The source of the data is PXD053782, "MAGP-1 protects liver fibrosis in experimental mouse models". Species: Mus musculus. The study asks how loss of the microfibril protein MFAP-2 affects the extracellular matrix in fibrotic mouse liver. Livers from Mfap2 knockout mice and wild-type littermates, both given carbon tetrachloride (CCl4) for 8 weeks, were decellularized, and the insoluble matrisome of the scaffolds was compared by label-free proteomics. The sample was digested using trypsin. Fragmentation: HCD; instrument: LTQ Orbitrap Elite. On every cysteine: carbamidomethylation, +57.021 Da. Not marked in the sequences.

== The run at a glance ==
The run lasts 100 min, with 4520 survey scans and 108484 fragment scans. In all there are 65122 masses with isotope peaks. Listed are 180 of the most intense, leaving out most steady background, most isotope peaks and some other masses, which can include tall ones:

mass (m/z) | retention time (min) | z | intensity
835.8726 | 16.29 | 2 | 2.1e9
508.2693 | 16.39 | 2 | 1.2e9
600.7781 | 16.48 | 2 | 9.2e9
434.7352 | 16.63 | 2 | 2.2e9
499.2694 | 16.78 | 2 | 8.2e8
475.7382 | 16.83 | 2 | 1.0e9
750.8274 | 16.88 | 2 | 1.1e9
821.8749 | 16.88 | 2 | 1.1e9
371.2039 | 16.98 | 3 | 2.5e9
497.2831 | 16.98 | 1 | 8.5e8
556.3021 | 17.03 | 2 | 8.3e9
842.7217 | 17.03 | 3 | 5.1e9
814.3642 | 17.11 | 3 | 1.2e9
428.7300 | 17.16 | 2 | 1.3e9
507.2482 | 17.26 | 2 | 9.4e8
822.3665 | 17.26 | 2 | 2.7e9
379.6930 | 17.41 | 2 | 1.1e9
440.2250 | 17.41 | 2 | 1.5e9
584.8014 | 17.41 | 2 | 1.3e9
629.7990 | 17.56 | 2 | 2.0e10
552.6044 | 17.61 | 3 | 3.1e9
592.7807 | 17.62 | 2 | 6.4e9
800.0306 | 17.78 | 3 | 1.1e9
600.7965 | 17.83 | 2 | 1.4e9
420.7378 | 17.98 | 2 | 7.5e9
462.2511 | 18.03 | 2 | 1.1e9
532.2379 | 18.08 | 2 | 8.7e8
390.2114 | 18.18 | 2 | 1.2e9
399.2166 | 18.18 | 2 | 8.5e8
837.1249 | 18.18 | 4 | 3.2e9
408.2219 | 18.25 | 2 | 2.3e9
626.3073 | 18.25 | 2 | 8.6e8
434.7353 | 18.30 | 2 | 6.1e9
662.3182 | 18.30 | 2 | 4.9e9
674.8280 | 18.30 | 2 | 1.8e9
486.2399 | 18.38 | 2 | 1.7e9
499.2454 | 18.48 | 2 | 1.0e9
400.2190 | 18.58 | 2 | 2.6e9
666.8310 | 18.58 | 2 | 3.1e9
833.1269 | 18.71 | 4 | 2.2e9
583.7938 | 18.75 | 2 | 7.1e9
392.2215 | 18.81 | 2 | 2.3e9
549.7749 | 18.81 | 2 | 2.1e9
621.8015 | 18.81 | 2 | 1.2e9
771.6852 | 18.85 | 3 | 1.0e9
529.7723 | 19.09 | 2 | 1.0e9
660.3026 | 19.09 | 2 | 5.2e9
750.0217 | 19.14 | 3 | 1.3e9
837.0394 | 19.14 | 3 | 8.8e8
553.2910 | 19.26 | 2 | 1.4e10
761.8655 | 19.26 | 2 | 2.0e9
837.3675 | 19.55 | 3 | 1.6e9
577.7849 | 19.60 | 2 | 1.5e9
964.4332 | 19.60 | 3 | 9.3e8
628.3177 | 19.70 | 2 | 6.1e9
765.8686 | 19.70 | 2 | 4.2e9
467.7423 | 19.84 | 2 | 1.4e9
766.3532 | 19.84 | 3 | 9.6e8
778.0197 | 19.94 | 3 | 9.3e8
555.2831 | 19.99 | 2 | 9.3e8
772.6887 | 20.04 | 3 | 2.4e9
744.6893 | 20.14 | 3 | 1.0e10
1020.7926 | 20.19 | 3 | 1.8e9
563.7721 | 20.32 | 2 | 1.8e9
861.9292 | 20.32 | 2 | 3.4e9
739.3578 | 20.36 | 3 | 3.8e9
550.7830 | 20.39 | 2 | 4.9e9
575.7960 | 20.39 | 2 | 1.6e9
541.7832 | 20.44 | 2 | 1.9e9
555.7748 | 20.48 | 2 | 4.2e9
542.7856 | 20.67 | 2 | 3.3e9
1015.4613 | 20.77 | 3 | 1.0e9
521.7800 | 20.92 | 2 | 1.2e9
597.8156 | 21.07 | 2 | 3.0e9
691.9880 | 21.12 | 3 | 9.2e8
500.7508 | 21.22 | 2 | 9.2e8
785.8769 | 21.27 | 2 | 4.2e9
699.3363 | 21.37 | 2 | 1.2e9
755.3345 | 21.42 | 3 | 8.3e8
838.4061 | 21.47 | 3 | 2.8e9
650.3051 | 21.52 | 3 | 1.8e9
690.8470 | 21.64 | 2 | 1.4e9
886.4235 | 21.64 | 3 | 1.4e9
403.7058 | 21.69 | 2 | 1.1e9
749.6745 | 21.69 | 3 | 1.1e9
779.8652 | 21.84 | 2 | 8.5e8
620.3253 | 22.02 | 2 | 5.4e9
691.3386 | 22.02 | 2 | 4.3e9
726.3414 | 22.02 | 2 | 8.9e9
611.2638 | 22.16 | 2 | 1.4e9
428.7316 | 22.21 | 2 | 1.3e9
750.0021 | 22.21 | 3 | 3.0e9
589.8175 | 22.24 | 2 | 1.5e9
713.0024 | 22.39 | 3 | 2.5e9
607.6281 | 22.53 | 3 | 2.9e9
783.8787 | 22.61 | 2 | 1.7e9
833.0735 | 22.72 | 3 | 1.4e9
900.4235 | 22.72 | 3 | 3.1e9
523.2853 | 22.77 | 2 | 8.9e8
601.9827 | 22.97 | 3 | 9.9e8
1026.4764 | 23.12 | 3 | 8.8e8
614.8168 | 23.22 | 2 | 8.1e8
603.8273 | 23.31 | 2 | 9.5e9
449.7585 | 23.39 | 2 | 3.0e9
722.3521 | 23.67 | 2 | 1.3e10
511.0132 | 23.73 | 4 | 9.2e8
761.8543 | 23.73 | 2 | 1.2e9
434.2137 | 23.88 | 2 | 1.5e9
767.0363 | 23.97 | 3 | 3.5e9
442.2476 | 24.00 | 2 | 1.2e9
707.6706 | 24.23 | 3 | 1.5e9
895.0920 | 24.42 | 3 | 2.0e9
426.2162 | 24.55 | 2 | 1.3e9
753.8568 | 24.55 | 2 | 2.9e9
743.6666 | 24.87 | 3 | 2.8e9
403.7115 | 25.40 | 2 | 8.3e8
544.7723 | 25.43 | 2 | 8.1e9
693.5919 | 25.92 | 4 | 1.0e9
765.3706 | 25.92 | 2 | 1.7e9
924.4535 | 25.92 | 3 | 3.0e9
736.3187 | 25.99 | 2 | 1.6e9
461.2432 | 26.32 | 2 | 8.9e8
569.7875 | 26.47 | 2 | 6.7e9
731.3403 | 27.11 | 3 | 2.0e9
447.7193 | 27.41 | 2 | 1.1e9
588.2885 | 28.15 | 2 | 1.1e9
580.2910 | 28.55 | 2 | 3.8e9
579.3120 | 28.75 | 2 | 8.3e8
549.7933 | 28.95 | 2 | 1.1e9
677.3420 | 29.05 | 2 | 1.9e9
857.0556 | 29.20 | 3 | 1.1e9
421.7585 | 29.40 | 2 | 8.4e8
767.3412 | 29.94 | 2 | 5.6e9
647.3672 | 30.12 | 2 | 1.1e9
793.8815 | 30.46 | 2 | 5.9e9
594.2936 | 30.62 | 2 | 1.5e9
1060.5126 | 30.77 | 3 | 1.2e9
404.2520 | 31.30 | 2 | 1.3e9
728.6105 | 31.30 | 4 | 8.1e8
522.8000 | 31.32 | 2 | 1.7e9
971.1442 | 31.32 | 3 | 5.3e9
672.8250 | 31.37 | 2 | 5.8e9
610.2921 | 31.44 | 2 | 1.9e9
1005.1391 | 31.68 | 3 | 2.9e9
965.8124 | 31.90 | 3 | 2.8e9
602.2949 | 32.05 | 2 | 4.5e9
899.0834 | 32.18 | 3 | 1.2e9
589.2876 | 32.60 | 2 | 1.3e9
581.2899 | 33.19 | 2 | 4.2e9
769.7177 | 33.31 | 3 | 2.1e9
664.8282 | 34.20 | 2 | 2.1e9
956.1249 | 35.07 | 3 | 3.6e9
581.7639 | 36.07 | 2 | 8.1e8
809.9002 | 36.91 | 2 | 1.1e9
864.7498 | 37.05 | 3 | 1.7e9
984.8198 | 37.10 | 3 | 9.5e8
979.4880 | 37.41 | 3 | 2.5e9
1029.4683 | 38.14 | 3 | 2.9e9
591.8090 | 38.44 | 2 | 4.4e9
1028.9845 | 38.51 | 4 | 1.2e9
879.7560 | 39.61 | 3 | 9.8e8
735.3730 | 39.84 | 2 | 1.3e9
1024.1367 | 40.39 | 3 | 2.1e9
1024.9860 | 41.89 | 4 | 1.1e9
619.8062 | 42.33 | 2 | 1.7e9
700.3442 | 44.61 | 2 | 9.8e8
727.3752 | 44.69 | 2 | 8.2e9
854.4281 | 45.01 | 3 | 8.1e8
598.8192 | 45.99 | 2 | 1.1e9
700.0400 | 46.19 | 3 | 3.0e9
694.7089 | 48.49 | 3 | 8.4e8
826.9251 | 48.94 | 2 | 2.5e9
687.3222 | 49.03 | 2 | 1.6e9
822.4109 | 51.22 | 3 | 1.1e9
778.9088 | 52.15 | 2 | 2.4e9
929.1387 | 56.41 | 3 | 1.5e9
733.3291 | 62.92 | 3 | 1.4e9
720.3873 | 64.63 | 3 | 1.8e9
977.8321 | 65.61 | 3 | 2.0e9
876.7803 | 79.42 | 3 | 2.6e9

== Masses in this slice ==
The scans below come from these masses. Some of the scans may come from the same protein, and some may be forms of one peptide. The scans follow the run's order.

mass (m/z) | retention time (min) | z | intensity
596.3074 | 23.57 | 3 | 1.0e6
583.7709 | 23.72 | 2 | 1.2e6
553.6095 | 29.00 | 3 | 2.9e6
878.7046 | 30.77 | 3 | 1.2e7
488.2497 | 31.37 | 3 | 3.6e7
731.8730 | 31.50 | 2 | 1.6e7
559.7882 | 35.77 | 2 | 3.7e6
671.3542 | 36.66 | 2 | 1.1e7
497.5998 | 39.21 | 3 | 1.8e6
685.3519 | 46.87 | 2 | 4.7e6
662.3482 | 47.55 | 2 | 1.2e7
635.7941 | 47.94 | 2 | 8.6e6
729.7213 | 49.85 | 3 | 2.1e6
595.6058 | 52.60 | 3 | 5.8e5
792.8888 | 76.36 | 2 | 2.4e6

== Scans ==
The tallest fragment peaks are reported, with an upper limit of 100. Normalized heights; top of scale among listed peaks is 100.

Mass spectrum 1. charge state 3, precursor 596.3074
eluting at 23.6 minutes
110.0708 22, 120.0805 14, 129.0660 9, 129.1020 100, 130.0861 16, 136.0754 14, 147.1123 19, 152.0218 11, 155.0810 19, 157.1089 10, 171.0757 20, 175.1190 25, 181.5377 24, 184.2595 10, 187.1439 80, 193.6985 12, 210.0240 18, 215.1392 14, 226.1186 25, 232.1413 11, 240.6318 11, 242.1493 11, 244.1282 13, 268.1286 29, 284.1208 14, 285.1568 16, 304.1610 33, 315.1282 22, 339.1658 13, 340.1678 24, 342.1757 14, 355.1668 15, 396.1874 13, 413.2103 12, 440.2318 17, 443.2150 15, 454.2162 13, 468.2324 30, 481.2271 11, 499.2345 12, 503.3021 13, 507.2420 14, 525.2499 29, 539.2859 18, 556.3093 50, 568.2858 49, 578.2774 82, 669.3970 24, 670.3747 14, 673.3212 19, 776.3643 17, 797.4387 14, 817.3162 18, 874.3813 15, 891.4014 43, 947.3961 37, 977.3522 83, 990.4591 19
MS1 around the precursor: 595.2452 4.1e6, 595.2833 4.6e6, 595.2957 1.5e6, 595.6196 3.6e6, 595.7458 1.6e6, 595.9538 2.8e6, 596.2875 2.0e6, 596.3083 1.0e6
Putative peptide: KDQAILQVDGNHGTYK
How sure: fairly confident
Not ruled out: nothing close
Matched peaks:
y1: 147.1123
y7: 776.3643
y8: 891.4014
y9: 990.4591
b2: 244.1282
b5: 556.3093
b6: 669.3970
b7: 797.4387
y1-H2O: 129.1020
y1-NH3: 130.0861
y8-NH3: 874.3813
b2-H2O: 226.1186
b3-NH3: 355.1668
b5-NH3: 539.2859
int. DQA: 315.1282
H immonium: 110.0708
Y immonium: 136.0754

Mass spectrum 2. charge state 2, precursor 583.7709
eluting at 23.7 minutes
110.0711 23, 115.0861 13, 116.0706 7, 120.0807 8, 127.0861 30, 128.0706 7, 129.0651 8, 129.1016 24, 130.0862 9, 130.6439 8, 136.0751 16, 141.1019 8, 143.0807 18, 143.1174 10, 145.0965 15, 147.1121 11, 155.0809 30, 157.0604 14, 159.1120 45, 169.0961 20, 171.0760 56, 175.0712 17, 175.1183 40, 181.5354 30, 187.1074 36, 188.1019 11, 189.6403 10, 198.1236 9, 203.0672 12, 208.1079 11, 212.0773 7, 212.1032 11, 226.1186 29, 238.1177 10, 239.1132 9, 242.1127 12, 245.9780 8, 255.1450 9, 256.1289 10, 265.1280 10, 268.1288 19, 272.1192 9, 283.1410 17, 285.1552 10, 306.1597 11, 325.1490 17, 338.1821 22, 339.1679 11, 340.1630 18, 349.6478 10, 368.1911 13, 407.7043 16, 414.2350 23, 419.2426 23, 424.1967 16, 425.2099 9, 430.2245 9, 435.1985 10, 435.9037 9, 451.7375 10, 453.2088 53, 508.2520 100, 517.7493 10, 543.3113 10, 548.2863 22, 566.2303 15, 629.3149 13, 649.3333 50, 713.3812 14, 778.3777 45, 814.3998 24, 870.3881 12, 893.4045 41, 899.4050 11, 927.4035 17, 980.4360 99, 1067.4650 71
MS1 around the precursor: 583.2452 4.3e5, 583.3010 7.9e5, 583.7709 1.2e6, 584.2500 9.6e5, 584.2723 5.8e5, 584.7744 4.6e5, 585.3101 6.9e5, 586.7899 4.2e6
Putative peptide: VSSN[+0.9840]ETEIMR
How sure: confident
Not ruled out: nothing close
Matched peaks:
y1: 175.1183
y2: 306.1597
y3: 419.2426
y4: 548.2863
y5: 649.3333
y6: 778.3777
y7: 893.4045
y8: 980.4360
y9: 1067.4650
b2: 187.1074
b2-H2O: 169.0961
b3-H2O: 256.1289
a2: 159.1120

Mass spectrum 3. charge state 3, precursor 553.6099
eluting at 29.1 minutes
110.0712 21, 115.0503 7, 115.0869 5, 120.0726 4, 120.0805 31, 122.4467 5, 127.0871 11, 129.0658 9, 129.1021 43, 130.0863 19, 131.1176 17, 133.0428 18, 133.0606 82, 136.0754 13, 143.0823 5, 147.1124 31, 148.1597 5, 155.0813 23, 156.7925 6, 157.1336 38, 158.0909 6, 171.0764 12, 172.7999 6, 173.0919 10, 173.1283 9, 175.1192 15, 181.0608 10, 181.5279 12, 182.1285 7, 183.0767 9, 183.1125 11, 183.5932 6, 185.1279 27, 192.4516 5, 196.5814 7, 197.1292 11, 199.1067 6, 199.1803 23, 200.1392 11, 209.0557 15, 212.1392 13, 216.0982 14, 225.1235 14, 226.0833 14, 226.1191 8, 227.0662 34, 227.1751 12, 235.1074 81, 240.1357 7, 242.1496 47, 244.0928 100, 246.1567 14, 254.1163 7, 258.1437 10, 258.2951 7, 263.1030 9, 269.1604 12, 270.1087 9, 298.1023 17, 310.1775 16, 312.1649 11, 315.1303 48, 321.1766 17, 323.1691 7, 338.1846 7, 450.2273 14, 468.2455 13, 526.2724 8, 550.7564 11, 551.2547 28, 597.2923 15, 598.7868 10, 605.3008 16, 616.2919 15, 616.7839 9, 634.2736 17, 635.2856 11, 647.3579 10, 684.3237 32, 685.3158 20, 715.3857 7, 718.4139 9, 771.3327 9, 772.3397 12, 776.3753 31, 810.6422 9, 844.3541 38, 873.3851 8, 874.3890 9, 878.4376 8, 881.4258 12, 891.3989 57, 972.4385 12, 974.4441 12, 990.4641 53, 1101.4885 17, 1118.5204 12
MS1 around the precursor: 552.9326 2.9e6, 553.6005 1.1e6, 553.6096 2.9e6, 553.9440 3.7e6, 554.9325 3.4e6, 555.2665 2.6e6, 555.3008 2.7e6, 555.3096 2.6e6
Compared with scan 1, the neutral mass is about 128.09 Da lighter. Shared peaks include scan 1's y1, y7, y8 and y9.
Putative peptide: DQAILQVDGNHGTYK
How sure: confident
Not ruled out: nothing close
Matched peaks:
y1: 147.1124
y2: 310.1775
y4: 468.2455
y5: 605.3008
y7: 776.3753
y8: 891.3989
y9: 990.4641
y10: 1118.5204
b2: 244.0928
b3: 315.1303
y1-H2O: 129.1021
y1-NH3: 130.0863
y4-H2O: 450.2273
y8-H2O: 873.3851
y9-H2O: 972.4385
y10-NH3: 1101.4885
y10-H2O 2+: 550.7564
y10-NH3 2+: 551.2547
b2-H2O: 226.0833
b2-NH3: 227.0662
b3-NH3: 298.1023
b12-NH3 2+: 616.2919
a2: 216.0982
H immonium: 110.0712
Y immonium: 136.0754
y8-H2O isotope: 874.3890

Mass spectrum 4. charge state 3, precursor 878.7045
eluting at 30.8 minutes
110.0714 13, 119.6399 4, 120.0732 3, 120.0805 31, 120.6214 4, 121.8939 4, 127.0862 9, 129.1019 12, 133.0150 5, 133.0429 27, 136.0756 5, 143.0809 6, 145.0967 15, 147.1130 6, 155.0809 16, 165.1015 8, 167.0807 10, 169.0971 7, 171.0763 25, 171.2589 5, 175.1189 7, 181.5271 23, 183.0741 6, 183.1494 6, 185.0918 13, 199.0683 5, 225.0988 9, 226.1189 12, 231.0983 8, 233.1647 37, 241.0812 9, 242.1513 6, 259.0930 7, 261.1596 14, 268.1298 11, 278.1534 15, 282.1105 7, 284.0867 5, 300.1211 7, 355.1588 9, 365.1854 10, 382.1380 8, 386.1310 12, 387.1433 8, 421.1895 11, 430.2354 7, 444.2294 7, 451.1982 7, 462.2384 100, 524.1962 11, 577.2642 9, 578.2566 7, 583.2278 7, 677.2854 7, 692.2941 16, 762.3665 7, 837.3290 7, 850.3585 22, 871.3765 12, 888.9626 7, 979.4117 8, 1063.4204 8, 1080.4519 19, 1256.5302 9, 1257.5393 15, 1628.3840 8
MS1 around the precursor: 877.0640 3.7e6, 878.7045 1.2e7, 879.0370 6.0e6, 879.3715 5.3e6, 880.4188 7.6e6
Putative peptide: LFCPEHSPEQEEATESADDPSMK
How sure: confident
Not ruled out: nothing close
Matched peaks:
y1: 147.1130
y2: 278.1534
y3: 365.1854
y4: 462.2384
y5: 577.2642
y6: 692.2941
y8: 850.3585
y9: 979.4117
y10: 1080.4519
b2: 261.1596
b3: 421.1895
b7: 871.3765
y1-H2O: 129.1019
y4-H2O: 444.2294
y10-NH3: 1063.4204
a2: 233.1647
int. SP-H2O: 167.0807
int. SP: 185.0918
int. HS: 225.0988
int. TE: 231.0983
int. EE-H2O: 241.0812
int. EE: 259.0930
int. DPS-H2O: 282.1105
int. DPS: 300.1211
int. PEQ: 355.1588
int. CPEH: 524.1962
int. PEHSPE: 677.2854
H immonium: 110.0714
F immonium: 120.0805
C(cam) immonium: 133.0429

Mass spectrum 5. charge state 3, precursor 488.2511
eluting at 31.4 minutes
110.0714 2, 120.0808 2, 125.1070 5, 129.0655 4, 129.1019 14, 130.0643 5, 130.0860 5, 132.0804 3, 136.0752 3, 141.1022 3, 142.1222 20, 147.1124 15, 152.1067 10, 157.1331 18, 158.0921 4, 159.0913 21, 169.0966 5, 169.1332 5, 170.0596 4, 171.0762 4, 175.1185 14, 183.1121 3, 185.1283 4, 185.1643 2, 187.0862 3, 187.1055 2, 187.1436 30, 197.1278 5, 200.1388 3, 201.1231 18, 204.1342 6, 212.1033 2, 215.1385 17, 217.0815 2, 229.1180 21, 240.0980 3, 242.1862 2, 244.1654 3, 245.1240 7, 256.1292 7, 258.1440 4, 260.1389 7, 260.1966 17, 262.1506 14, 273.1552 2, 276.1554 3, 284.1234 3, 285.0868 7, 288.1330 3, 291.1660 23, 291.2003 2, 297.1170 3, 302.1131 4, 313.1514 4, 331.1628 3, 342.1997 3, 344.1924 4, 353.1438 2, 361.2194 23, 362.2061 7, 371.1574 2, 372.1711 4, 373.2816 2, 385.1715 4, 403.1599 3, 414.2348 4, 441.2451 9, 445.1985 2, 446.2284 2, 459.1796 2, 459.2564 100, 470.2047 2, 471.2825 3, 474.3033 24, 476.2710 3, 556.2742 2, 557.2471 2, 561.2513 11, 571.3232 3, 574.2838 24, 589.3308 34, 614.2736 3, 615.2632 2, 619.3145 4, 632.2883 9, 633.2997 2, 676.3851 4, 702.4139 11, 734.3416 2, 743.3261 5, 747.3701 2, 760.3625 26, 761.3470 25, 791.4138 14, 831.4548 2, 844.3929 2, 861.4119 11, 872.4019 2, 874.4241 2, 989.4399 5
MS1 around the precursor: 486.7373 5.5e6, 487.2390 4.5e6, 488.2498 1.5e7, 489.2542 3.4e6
Putative peptide: KTDTDAELDLVSR
How sure: confident
Not ruled out: nothing close
Matched peaks:
y1: 175.1185
y2: 262.1506
y3: 361.2194
y4: 474.3033
y5: 589.3308
y6: 702.4139
y7: 831.4548
b4: 446.2284
b5: 561.2513
b6: 632.2883
b9: 989.4399
y1-NH3: 158.0921
y2-NH3: 245.1240
y3-NH3: 344.1924
y5-H2O: 571.3232
b6-H2O: 614.2736
b6-NH3: 615.2632
b7-H2O: 743.3261
int. LDL: 342.1997

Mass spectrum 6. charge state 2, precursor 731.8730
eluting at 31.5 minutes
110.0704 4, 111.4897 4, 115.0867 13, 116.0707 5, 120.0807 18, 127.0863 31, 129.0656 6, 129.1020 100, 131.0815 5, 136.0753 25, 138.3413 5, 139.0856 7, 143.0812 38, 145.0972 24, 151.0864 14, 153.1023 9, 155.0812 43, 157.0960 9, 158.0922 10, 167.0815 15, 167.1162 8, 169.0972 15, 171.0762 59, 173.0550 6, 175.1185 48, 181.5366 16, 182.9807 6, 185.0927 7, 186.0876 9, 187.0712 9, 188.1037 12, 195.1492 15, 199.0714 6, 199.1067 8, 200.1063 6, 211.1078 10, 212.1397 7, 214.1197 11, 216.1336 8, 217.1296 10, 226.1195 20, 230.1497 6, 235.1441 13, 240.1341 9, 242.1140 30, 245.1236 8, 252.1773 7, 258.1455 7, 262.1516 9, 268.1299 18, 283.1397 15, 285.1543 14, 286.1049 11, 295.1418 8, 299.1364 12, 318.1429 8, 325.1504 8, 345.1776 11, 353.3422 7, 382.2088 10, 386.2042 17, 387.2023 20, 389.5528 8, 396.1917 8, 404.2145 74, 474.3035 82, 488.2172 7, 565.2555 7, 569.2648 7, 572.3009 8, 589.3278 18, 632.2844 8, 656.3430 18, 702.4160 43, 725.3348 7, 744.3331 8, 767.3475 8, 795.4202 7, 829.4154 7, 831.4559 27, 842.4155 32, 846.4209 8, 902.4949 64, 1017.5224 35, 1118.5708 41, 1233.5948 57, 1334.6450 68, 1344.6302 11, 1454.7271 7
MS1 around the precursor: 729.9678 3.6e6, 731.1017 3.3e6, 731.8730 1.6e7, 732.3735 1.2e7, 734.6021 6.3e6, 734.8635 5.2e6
The same neutral mass as scan 5, at another charge and at about the same time. The peaks in common include scan 5's b6, y1, y2, y4, y5, y6 and y7.
Putative peptide: KTDTDAELDLVSR
How sure: confident
Not ruled out: nothing close
Matched peaks:
y1: 175.1185
y2: 262.1516
y4: 474.3035
y5: 589.3278
y6: 702.4160
y7: 831.4559
y8: 902.4949
y9: 1017.5224
y10: 1118.5708
y11: 1233.5948
y12: 1334.6450
b2: 230.1497
b3: 345.1776
b6: 632.2844
y1-NH3: 158.0922
y2-NH3: 245.1236
y5-NH3: 572.3009
b2-H2O: 212.1397

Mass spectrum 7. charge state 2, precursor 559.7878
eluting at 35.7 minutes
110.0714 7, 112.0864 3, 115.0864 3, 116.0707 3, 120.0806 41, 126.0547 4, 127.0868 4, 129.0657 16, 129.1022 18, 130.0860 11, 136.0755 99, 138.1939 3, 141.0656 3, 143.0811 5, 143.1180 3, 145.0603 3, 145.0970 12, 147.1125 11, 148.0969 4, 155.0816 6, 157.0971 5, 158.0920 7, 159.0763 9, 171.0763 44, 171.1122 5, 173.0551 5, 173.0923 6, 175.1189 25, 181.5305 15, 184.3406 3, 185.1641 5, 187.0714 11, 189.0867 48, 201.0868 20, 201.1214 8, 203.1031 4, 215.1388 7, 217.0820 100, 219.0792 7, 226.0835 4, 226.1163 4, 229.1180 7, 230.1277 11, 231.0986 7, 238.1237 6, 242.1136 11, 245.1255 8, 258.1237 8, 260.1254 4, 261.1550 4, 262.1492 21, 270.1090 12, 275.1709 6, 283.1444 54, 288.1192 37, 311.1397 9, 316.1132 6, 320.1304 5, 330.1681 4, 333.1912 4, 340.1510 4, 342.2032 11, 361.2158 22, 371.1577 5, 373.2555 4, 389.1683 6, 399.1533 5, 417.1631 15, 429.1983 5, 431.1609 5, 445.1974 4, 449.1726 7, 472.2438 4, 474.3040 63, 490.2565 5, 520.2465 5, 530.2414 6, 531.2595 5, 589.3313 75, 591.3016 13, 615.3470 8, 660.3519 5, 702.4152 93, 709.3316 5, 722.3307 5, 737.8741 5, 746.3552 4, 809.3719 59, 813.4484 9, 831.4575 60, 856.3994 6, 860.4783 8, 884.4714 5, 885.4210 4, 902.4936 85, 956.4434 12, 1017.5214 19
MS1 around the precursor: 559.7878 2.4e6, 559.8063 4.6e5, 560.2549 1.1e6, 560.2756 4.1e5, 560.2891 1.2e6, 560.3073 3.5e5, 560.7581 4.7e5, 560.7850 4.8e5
Compared with scan 6, the neutral mass is about 344.17 Da lighter. Recurring here: that scan's y1, y2, y4, y5, y6, y7, y8 and y9. Moved by the same mass: that scan's b6 to 288.1192 (b3 here).
Putative peptide: TDAELDLVSR
How sure: confident
Not ruled out: nothing close
Matched peaks:
y1: 175.1189
y2: 262.1492
y3: 361.2158
y4: 474.3040
y5: 589.3313
y6: 702.4152
y7: 831.4575
y8: 902.4936
y9: 1017.5214
b2: 217.0820
b3: 288.1192
b4: 417.1631
b5: 530.2414
y1-NH3: 158.0920
y2-NH3: 245.1255
y7-H2O: 813.4484
b3-H2O: 270.1090
b4-H2O: 399.1533
a2: 189.0867
a3: 260.1254
a4: 389.1683
int. DA-CO: 159.0763
int. AE-CO: 173.0923
int. DA: 187.0714
int. AE: 201.0868
int. LD-CO: 201.1214
int. LD: 229.1180
int. DAE: 316.1132
int. LDL: 342.2032
int. DAEL: 429.1983
R-NH3 immonium: 112.0864

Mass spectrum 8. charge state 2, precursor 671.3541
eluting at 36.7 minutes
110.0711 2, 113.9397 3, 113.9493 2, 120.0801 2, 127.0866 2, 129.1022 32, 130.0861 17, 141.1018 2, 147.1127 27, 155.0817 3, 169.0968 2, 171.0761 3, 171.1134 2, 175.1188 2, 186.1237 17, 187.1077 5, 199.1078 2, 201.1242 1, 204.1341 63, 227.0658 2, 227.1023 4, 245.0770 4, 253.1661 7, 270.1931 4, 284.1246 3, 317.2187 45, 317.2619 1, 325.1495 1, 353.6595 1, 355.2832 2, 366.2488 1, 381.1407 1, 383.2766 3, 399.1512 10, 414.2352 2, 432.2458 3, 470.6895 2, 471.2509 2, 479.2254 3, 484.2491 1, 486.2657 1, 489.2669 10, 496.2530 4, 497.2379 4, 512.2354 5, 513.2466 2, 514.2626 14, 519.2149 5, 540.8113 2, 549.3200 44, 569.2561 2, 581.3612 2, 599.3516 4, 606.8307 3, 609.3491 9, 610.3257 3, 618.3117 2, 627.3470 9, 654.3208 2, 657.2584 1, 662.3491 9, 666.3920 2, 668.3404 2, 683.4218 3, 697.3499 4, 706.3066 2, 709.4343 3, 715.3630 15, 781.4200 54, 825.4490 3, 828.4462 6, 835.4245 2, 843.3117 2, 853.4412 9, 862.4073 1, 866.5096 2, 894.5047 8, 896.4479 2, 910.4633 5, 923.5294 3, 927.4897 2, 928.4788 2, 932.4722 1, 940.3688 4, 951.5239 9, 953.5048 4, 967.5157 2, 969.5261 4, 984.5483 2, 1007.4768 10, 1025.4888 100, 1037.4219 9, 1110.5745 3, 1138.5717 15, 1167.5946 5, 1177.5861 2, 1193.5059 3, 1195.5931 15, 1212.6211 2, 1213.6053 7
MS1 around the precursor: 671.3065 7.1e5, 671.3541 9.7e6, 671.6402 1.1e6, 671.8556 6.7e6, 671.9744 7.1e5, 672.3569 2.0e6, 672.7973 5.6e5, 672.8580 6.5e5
Putative peptide: EDLRLPEGDLGK
How sure: confident
Not ruled out: nothing close
Matched peaks:
y1: 147.1127
y2: 204.1341
y3: 317.2187
y4: 432.2458
y5: 489.2669
y6: 618.3117
y7: 715.3630
y8: 828.4462
y9: 984.5483
y10 2+: 549.3200
y11 2+: 606.8307
b2: 245.0770
b4: 514.2626
b5: 627.3470
b7: 853.4412
b8: 910.4633
b9: 1025.4888
b9 2+: 513.2466
b10: 1138.5717
b11: 1195.5931
y1-H2O: 129.1022
y1-NH3: 130.0861
y2-H2O: 186.1237
y2-NH3: 187.1077
y4-H2O: 414.2352
y7-H2O: 697.3499
y9-NH3: 967.5157
y10-NH3 2+: 540.8113
b2-H2O: 227.0658
b4-H2O: 496.2530
b4-NH3: 497.2379
b5-NH3: 610.3257
b7-H2O: 835.4245
b9-H2O: 1007.4768
b11-H2O: 1177.5861
a4: 486.2657
a5: 599.3516
a7: 825.4490
a10: 1110.5745
a11: 1167.5946
precursor-H2O 2+: 662.3491
int. LG: 171.1134
int. PE-CO: 199.1078
int. PE: 227.1023
int. LR: 270.1931
int. PEG: 284.1246
int. LRL: 383.2766
int. PEGD: 399.1512
int. PEGDL: 512.2354
int. PEGDLG: 569.2561

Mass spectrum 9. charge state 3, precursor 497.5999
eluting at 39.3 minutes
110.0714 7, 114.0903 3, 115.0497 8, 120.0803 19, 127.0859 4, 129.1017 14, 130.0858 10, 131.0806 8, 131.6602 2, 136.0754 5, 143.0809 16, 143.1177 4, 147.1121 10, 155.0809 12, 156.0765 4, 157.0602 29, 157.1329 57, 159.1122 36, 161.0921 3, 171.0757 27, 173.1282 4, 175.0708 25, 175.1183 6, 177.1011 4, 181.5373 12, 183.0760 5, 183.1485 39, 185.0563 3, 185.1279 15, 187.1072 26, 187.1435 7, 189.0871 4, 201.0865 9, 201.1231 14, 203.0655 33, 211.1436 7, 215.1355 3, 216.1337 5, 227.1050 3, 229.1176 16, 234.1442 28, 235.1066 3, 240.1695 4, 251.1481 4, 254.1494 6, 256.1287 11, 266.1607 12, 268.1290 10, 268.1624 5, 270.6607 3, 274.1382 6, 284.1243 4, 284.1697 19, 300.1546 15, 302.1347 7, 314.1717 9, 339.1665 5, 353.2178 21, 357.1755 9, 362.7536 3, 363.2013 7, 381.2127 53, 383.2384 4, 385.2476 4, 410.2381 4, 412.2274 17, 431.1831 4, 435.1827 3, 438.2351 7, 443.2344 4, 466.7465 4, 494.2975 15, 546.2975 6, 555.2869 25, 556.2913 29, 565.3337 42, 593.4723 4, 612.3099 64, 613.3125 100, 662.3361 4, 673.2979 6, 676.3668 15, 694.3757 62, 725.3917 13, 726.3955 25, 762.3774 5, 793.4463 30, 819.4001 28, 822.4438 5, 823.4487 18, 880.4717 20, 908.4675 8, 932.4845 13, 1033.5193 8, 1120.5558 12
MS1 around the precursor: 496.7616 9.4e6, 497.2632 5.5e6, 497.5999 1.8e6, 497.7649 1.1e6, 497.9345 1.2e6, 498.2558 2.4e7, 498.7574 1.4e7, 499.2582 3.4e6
Putative peptide: AISVSTLGTDYVHK
How sure: confident
Not ruled out: nothing close
Matched peaks:
y1: 147.1121
y2: 284.1697
y3: 383.2384
y4: 546.2975
y6: 762.3774
y7: 819.4001
y8: 932.4845
y8 2+: 466.7465
y9: 1033.5193
y10: 1120.5558
b2: 185.1279
y1-H2O: 129.1017
y1-NH3: 130.0858
y2-H2O: 266.1607
b3-H2O: 254.1494
b4-H2O: 353.2178
a2: 157.1329
H immonium: 110.0714
Y immonium: 136.0754

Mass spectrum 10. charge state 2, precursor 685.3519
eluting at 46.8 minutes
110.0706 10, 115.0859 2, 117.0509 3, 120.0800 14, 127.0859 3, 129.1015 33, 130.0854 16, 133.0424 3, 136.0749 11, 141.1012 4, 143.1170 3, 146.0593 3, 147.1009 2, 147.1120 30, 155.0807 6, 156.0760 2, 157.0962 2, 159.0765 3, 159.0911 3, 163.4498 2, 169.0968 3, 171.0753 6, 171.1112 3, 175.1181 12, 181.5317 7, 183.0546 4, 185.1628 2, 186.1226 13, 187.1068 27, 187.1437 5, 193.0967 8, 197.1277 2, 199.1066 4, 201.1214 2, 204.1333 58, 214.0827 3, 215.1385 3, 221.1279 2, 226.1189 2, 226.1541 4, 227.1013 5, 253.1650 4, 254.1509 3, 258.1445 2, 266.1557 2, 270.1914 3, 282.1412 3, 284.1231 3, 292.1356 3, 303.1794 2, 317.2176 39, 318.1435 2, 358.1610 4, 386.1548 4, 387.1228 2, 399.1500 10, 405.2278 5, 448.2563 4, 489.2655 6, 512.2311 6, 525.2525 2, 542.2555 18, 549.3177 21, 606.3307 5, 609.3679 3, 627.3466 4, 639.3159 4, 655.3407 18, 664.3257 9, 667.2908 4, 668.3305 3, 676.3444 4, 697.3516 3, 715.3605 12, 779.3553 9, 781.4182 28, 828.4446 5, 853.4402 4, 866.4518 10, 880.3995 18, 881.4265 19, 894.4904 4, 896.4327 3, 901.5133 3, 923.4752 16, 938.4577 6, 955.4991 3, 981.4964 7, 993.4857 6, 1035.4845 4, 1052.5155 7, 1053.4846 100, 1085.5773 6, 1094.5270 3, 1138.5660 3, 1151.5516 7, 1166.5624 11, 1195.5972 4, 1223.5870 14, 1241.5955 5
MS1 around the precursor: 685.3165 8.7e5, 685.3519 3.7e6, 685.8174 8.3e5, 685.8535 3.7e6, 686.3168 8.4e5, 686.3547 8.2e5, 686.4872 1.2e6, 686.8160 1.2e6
Compared with scan 8, this peptide measures about 28.00 Da heavier. Shared peaks include that scan's y1, y2, y3, y5, y7, y8 and y10 2+. Shifted by that mass: that scan's b4 to 542.2555, b5 to 655.3407, b7 to 881.4265, b8 to 938.4577, b9 to 1053.4846.
Putative peptide: [+27.9949]-EDLRLPEGDLGK
How sure: fairly confident
Not ruled out: nothing close
Matched peaks:
y1: 147.1120
y2: 204.1333
y3: 317.2176
y5: 489.2655
y7: 715.3605
y8: 828.4446
y10 2+: 549.3177
b3: 386.1548
b4: 542.2555
b5: 655.3407
b7: 881.4265
b8: 938.4577
b9: 1053.4846
b10: 1166.5624
b11: 1223.5870
y1-H2O: 129.1015
y1-NH3: 130.0854
y2-H2O: 186.1226
y2-NH3: 187.1068
y7-H2O: 697.3516
a3: 358.1610
a5: 627.3466
a7: 853.4402
a10: 1138.5660
a11: 1195.5972
precursor-H2O 2+: 676.3444
int. LG-CO: 143.1170
int. LG: 171.1112
int. PE-CO: 199.1066
int. PE: 227.1013
int. LR: 270.1914
int. PEG: 284.1231
int. PEGD: 399.1500
int. PEGDL: 512.2311

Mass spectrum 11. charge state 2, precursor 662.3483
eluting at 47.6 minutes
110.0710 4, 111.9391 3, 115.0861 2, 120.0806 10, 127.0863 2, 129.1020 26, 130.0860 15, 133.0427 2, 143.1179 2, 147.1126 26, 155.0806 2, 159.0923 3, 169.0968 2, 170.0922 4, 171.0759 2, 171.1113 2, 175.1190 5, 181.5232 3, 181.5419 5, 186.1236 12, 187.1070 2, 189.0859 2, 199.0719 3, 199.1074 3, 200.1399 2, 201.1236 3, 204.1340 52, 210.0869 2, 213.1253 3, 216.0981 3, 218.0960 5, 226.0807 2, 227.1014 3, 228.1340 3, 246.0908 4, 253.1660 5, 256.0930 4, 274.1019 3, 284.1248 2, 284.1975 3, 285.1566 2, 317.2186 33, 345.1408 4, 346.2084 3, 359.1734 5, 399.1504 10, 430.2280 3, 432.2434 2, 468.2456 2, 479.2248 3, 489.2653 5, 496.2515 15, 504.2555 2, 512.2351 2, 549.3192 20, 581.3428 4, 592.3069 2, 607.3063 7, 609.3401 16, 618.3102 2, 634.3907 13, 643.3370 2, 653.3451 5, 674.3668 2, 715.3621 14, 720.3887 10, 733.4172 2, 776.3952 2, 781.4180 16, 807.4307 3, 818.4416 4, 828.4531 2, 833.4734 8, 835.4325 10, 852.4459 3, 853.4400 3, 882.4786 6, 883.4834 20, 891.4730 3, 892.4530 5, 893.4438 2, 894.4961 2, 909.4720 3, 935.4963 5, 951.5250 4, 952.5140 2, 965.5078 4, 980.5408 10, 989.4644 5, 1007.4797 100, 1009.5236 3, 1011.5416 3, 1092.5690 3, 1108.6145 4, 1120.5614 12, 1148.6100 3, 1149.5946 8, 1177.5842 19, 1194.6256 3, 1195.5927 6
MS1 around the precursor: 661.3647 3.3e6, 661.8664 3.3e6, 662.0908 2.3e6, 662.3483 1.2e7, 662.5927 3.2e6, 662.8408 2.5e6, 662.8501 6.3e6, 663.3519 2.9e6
Relative to scan 8, this peptide measures about 18.01 Da lighter. Shared peaks include that scan's y2, y3, y4, y5, y6, y7, y8 and y10 2+. Moved by the same mass: scan 8's b4 to 496.2515, b5 to 609.3401, b7 to 835.4325, b8 to 892.4530, b9 to 1007.4797.
Putative peptide: ED[-18.0106]LRLPEGDLGK
How sure: leaning
Not ruled out: E[-18.0106]DLRLPEGDLGK (doubtful)
Same sequence; the site is what is uncertain.
Matched peaks, taking the likeliest candidate:
y1: 147.1126
y2: 204.1340
y3: 317.2186
y4: 432.2434
y5: 489.2653
y6: 618.3102
y7: 715.3621
y8: 828.4531
y10 2+: 549.3192
b4: 496.2515
b5: 609.3401
b7: 835.4325
b8: 892.4530
b9: 1007.4797
b10: 1120.5614
b11: 1177.5842
y1-H2O: 129.1020
y1-NH3: 130.0860
y2-H2O: 186.1236
y2-NH3: 187.1070
b4-NH3: 479.2248
b5-NH3: 592.3069
b9-H2O: 989.4644
a2: 199.0719
a5: 581.3428
a7: 807.4307
a10: 1092.5690
a11: 1149.5946
precursor-H2O 2+: 653.3451
int. LG-CO: 143.1179
int. LG: 171.1113
int. PE-CO: 199.1074
int. PE: 227.1014
int. PEG: 284.1248
int. PEGD: 399.1504
int. PEGDL: 512.2351

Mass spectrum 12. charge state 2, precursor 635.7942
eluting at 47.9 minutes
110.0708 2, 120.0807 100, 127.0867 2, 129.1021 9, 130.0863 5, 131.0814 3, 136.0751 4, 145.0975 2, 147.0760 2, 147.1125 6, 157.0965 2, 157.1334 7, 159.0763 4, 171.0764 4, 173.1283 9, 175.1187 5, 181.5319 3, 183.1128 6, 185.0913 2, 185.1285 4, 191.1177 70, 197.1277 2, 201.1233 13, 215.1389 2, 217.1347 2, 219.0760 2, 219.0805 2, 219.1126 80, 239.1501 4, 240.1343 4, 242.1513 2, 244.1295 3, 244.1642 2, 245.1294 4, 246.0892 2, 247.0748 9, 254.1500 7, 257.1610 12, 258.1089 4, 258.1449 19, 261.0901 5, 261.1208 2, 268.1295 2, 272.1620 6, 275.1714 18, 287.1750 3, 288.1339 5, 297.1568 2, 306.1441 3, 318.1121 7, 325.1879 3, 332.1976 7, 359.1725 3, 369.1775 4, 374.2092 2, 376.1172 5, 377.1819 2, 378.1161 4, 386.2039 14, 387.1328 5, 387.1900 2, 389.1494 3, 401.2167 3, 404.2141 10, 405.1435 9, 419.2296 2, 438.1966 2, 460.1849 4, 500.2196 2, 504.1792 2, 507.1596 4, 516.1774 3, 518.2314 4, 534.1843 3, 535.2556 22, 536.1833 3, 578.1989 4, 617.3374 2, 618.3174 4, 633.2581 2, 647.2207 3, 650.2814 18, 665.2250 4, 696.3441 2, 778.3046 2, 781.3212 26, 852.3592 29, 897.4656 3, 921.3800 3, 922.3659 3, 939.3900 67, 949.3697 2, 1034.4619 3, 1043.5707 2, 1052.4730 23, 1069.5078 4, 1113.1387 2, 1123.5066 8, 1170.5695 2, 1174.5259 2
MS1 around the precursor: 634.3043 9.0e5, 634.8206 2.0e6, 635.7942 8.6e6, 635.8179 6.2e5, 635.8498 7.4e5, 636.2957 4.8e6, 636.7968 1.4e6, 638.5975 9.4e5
Putative peptide: FALSAMDMEQK
How sure: confident
Not ruled out: nothing close
Matched peaks:
y1: 147.1125
y2: 275.1714
y3: 404.2141
y4: 535.2556
y5: 650.2814
y6: 781.3212
y7: 852.3592
y8: 939.3900
y9: 1052.4730
y10: 1123.5066
b2: 219.1126
b3: 332.1976
b4: 419.2296
y1-H2O: 129.1021
y1-NH3: 130.0863
y2-H2O: 257.1610
y2-NH3: 258.1449
y3-H2O: 386.2039
y3-NH3: 387.1900
y4-NH3: 518.2314
y5-NH3: 633.2581
y8-H2O: 921.3800
y8-NH3: 922.3659
y9-H2O: 1034.4619
b4-H2O: 401.2167
a2: 191.1177
int. SA-CO: 131.0814
int. AL-CO: 157.1334
int. SA: 159.0763
int. LS-CO: 173.1283
int. LS-H2O: 183.1128
int. AL: 185.1285
int. LS: 201.1233
int. MD-CO: 219.0805
int. MD: 247.0748
int. ALS-H2O: 254.1500
int. EQ: 258.1089
int. ME: 261.0901
int. ALS: 272.1620
int. AMD: 318.1121
int. DME: 376.1172
int. MDM: 378.1161
int. MEQ: 389.1494
int. SAMD: 405.1435
int. DMEQ: 504.1792
int. MDME: 507.1596
F immonium: 120.0807

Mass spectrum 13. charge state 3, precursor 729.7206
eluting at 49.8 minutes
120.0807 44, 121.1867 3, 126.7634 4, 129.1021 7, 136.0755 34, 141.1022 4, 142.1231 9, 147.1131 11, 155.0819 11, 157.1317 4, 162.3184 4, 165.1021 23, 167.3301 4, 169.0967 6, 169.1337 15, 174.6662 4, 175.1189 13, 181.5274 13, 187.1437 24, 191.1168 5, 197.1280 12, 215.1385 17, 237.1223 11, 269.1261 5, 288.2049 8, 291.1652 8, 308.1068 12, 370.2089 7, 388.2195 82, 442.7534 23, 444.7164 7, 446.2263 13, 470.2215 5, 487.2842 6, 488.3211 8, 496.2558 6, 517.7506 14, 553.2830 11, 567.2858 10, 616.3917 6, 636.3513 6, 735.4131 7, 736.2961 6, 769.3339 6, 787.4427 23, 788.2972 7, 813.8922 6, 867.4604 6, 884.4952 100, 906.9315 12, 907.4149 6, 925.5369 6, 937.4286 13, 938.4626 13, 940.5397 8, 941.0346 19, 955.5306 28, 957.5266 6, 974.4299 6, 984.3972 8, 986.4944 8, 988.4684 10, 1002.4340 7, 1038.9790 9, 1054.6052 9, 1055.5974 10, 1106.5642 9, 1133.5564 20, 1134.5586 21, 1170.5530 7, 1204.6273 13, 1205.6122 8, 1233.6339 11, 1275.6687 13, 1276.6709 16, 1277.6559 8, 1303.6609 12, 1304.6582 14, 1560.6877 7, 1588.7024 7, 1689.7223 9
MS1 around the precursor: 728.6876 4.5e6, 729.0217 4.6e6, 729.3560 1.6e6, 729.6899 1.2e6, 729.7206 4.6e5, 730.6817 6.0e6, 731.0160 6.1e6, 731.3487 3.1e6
Putative peptide: FCGTFRPAPVVAPGNQVTLR
How sure: confident
Not ruled out: nothing close
Matched peaks:
y1: 175.1189
y2: 288.2049
y4: 488.3211
y7: 787.4427
y8: 884.4952
y8 2+: 442.7534
y9: 955.5306
y10: 1054.6052
y18 2+: 940.5397
b2: 308.1068
b6: 769.3339
b8: 937.4286
b9 2+: 517.7506
b10: 1133.5564
b10 2+: 567.2858
b12: 1303.6609
y8-NH3: 867.4604
a12: 1275.6687
int. PGN: 269.1261
int. PGNQV: 496.2558
F immonium: 120.0807
b10 isotope: 1134.5586
a12 isotope: 1276.6709
b12 isotope: 1304.6582

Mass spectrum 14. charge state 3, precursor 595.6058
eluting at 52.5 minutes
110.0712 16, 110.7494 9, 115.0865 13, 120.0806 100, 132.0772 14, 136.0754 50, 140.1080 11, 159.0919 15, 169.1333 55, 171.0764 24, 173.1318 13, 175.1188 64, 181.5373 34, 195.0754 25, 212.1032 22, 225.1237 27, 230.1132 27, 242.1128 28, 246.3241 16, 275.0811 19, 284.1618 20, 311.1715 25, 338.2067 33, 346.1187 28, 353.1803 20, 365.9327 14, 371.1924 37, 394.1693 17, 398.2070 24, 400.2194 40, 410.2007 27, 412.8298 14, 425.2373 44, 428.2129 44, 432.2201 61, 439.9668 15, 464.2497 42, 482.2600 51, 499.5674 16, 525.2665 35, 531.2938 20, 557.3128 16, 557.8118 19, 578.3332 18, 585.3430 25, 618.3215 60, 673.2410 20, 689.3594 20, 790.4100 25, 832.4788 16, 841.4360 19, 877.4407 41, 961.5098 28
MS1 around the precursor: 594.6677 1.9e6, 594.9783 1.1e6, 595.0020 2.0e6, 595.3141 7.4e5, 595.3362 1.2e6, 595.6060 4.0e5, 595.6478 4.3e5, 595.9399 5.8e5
Putative peptide: NCAASWAFSTASVAADR
How sure: confident
Not ruled out: nothing close
Matched peaks:
y1: 175.1188
y4: 432.2201
y5: 531.2938
y6: 618.3215
y7: 689.3594
y8: 790.4100
y9: 877.4407
b2: 275.0811
b3: 346.1187
b6-NH3: 673.2410
int. AAS-H2O: 212.1032
int. AAS: 230.1132
F immonium: 120.0806
W immonium: 159.0919

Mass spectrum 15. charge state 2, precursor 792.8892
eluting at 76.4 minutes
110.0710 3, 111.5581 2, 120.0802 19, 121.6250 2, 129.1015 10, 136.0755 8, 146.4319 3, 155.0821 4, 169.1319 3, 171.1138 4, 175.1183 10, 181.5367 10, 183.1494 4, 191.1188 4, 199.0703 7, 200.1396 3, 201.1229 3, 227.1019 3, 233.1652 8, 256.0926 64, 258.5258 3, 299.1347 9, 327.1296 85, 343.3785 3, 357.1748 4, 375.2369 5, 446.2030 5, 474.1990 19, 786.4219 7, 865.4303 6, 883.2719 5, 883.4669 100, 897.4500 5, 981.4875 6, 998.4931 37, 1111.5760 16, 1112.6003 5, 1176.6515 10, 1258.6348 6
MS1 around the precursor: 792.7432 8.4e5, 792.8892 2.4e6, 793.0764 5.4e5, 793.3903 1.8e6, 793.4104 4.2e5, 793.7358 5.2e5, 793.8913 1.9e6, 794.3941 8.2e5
Putative peptide: TN[-17.0265]GAFIDPTFYLSR
How sure: leaning
Not ruled out: nothing close
Matched peaks:
y1: 175.1183
y3: 375.2369
y6: 786.4219
y7: 883.4669
y8: 998.4931
y9: 1111.5760
y10: 1258.6348
b2: 199.0703
b3: 256.0926
b4: 327.1296
b5: 474.1990
a4: 299.1347
a5: 446.2030
int. LS: 201.1229
F immonium: 120.0802
Y immonium: 136.0755

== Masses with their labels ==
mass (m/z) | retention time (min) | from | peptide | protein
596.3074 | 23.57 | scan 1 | KDQAILQVDGNHGTYK | Phf11
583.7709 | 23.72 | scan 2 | VSSN[+0.9840]ETEIMR | Tinag
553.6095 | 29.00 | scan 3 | DQAILQVDGNHGTYK | Phf11
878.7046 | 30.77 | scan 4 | LFCPEHSPEQEEATESADDPSMK | Phf11
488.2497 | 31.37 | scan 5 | KTDTDAELDLVSR | Mthfd1
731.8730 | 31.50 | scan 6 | KTDTDAELDLVSR | Mthfd1
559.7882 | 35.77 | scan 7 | TDAELDLVSR | Mthfd1
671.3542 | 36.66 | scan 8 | EDLRLPEGDLGK | Eif5a
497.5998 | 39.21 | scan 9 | AISVSTLGTDYVHK | Gls2
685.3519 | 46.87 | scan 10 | [+27.9949]-EDLRLPEGDLGK | Eif5a
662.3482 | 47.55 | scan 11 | ED[-18.0106]LRLPEGDLGK (site uncertain) | Eif5a
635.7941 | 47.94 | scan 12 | FALSAMDMEQK | Gls2
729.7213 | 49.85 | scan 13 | FCGTFRPAPVVAPGNQVTLR | Pcolce
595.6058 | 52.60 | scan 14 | NCAASWAFSTASVAADR | Tinag
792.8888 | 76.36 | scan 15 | TN[-17.0265]GAFIDPTFYLSR (uncertain) | Cyp2a4 (or a close relative), if the peptide is right

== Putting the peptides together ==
- Scans 1, 3 and 4: 3 peptides of PHD finger protein 11 (Phf11, A6H5X4). These scans cover residues 121-159 of its 337 residues.
- Scans 2 and 14: 2 peptides of Tubulointerstitial nephritis antigen-like (Tinag, Q9WUR0). These scans cover residues 238-254 and 356-365 of its 475 residues.
- Scans 5, 6 and 7: 2 peptides of C-1-tetrahydrofolate synthase, cytoplasmic (Mthfd1, Q922D8). These scans cover residues 760-772 of its 935 residues.
- Scans 9 and 12: 2 peptides of Glutaminase liver isoform, mitochondrial (Gls2, Q571F8). These scans cover residues 227-240 and 505-515 of its 602 residues.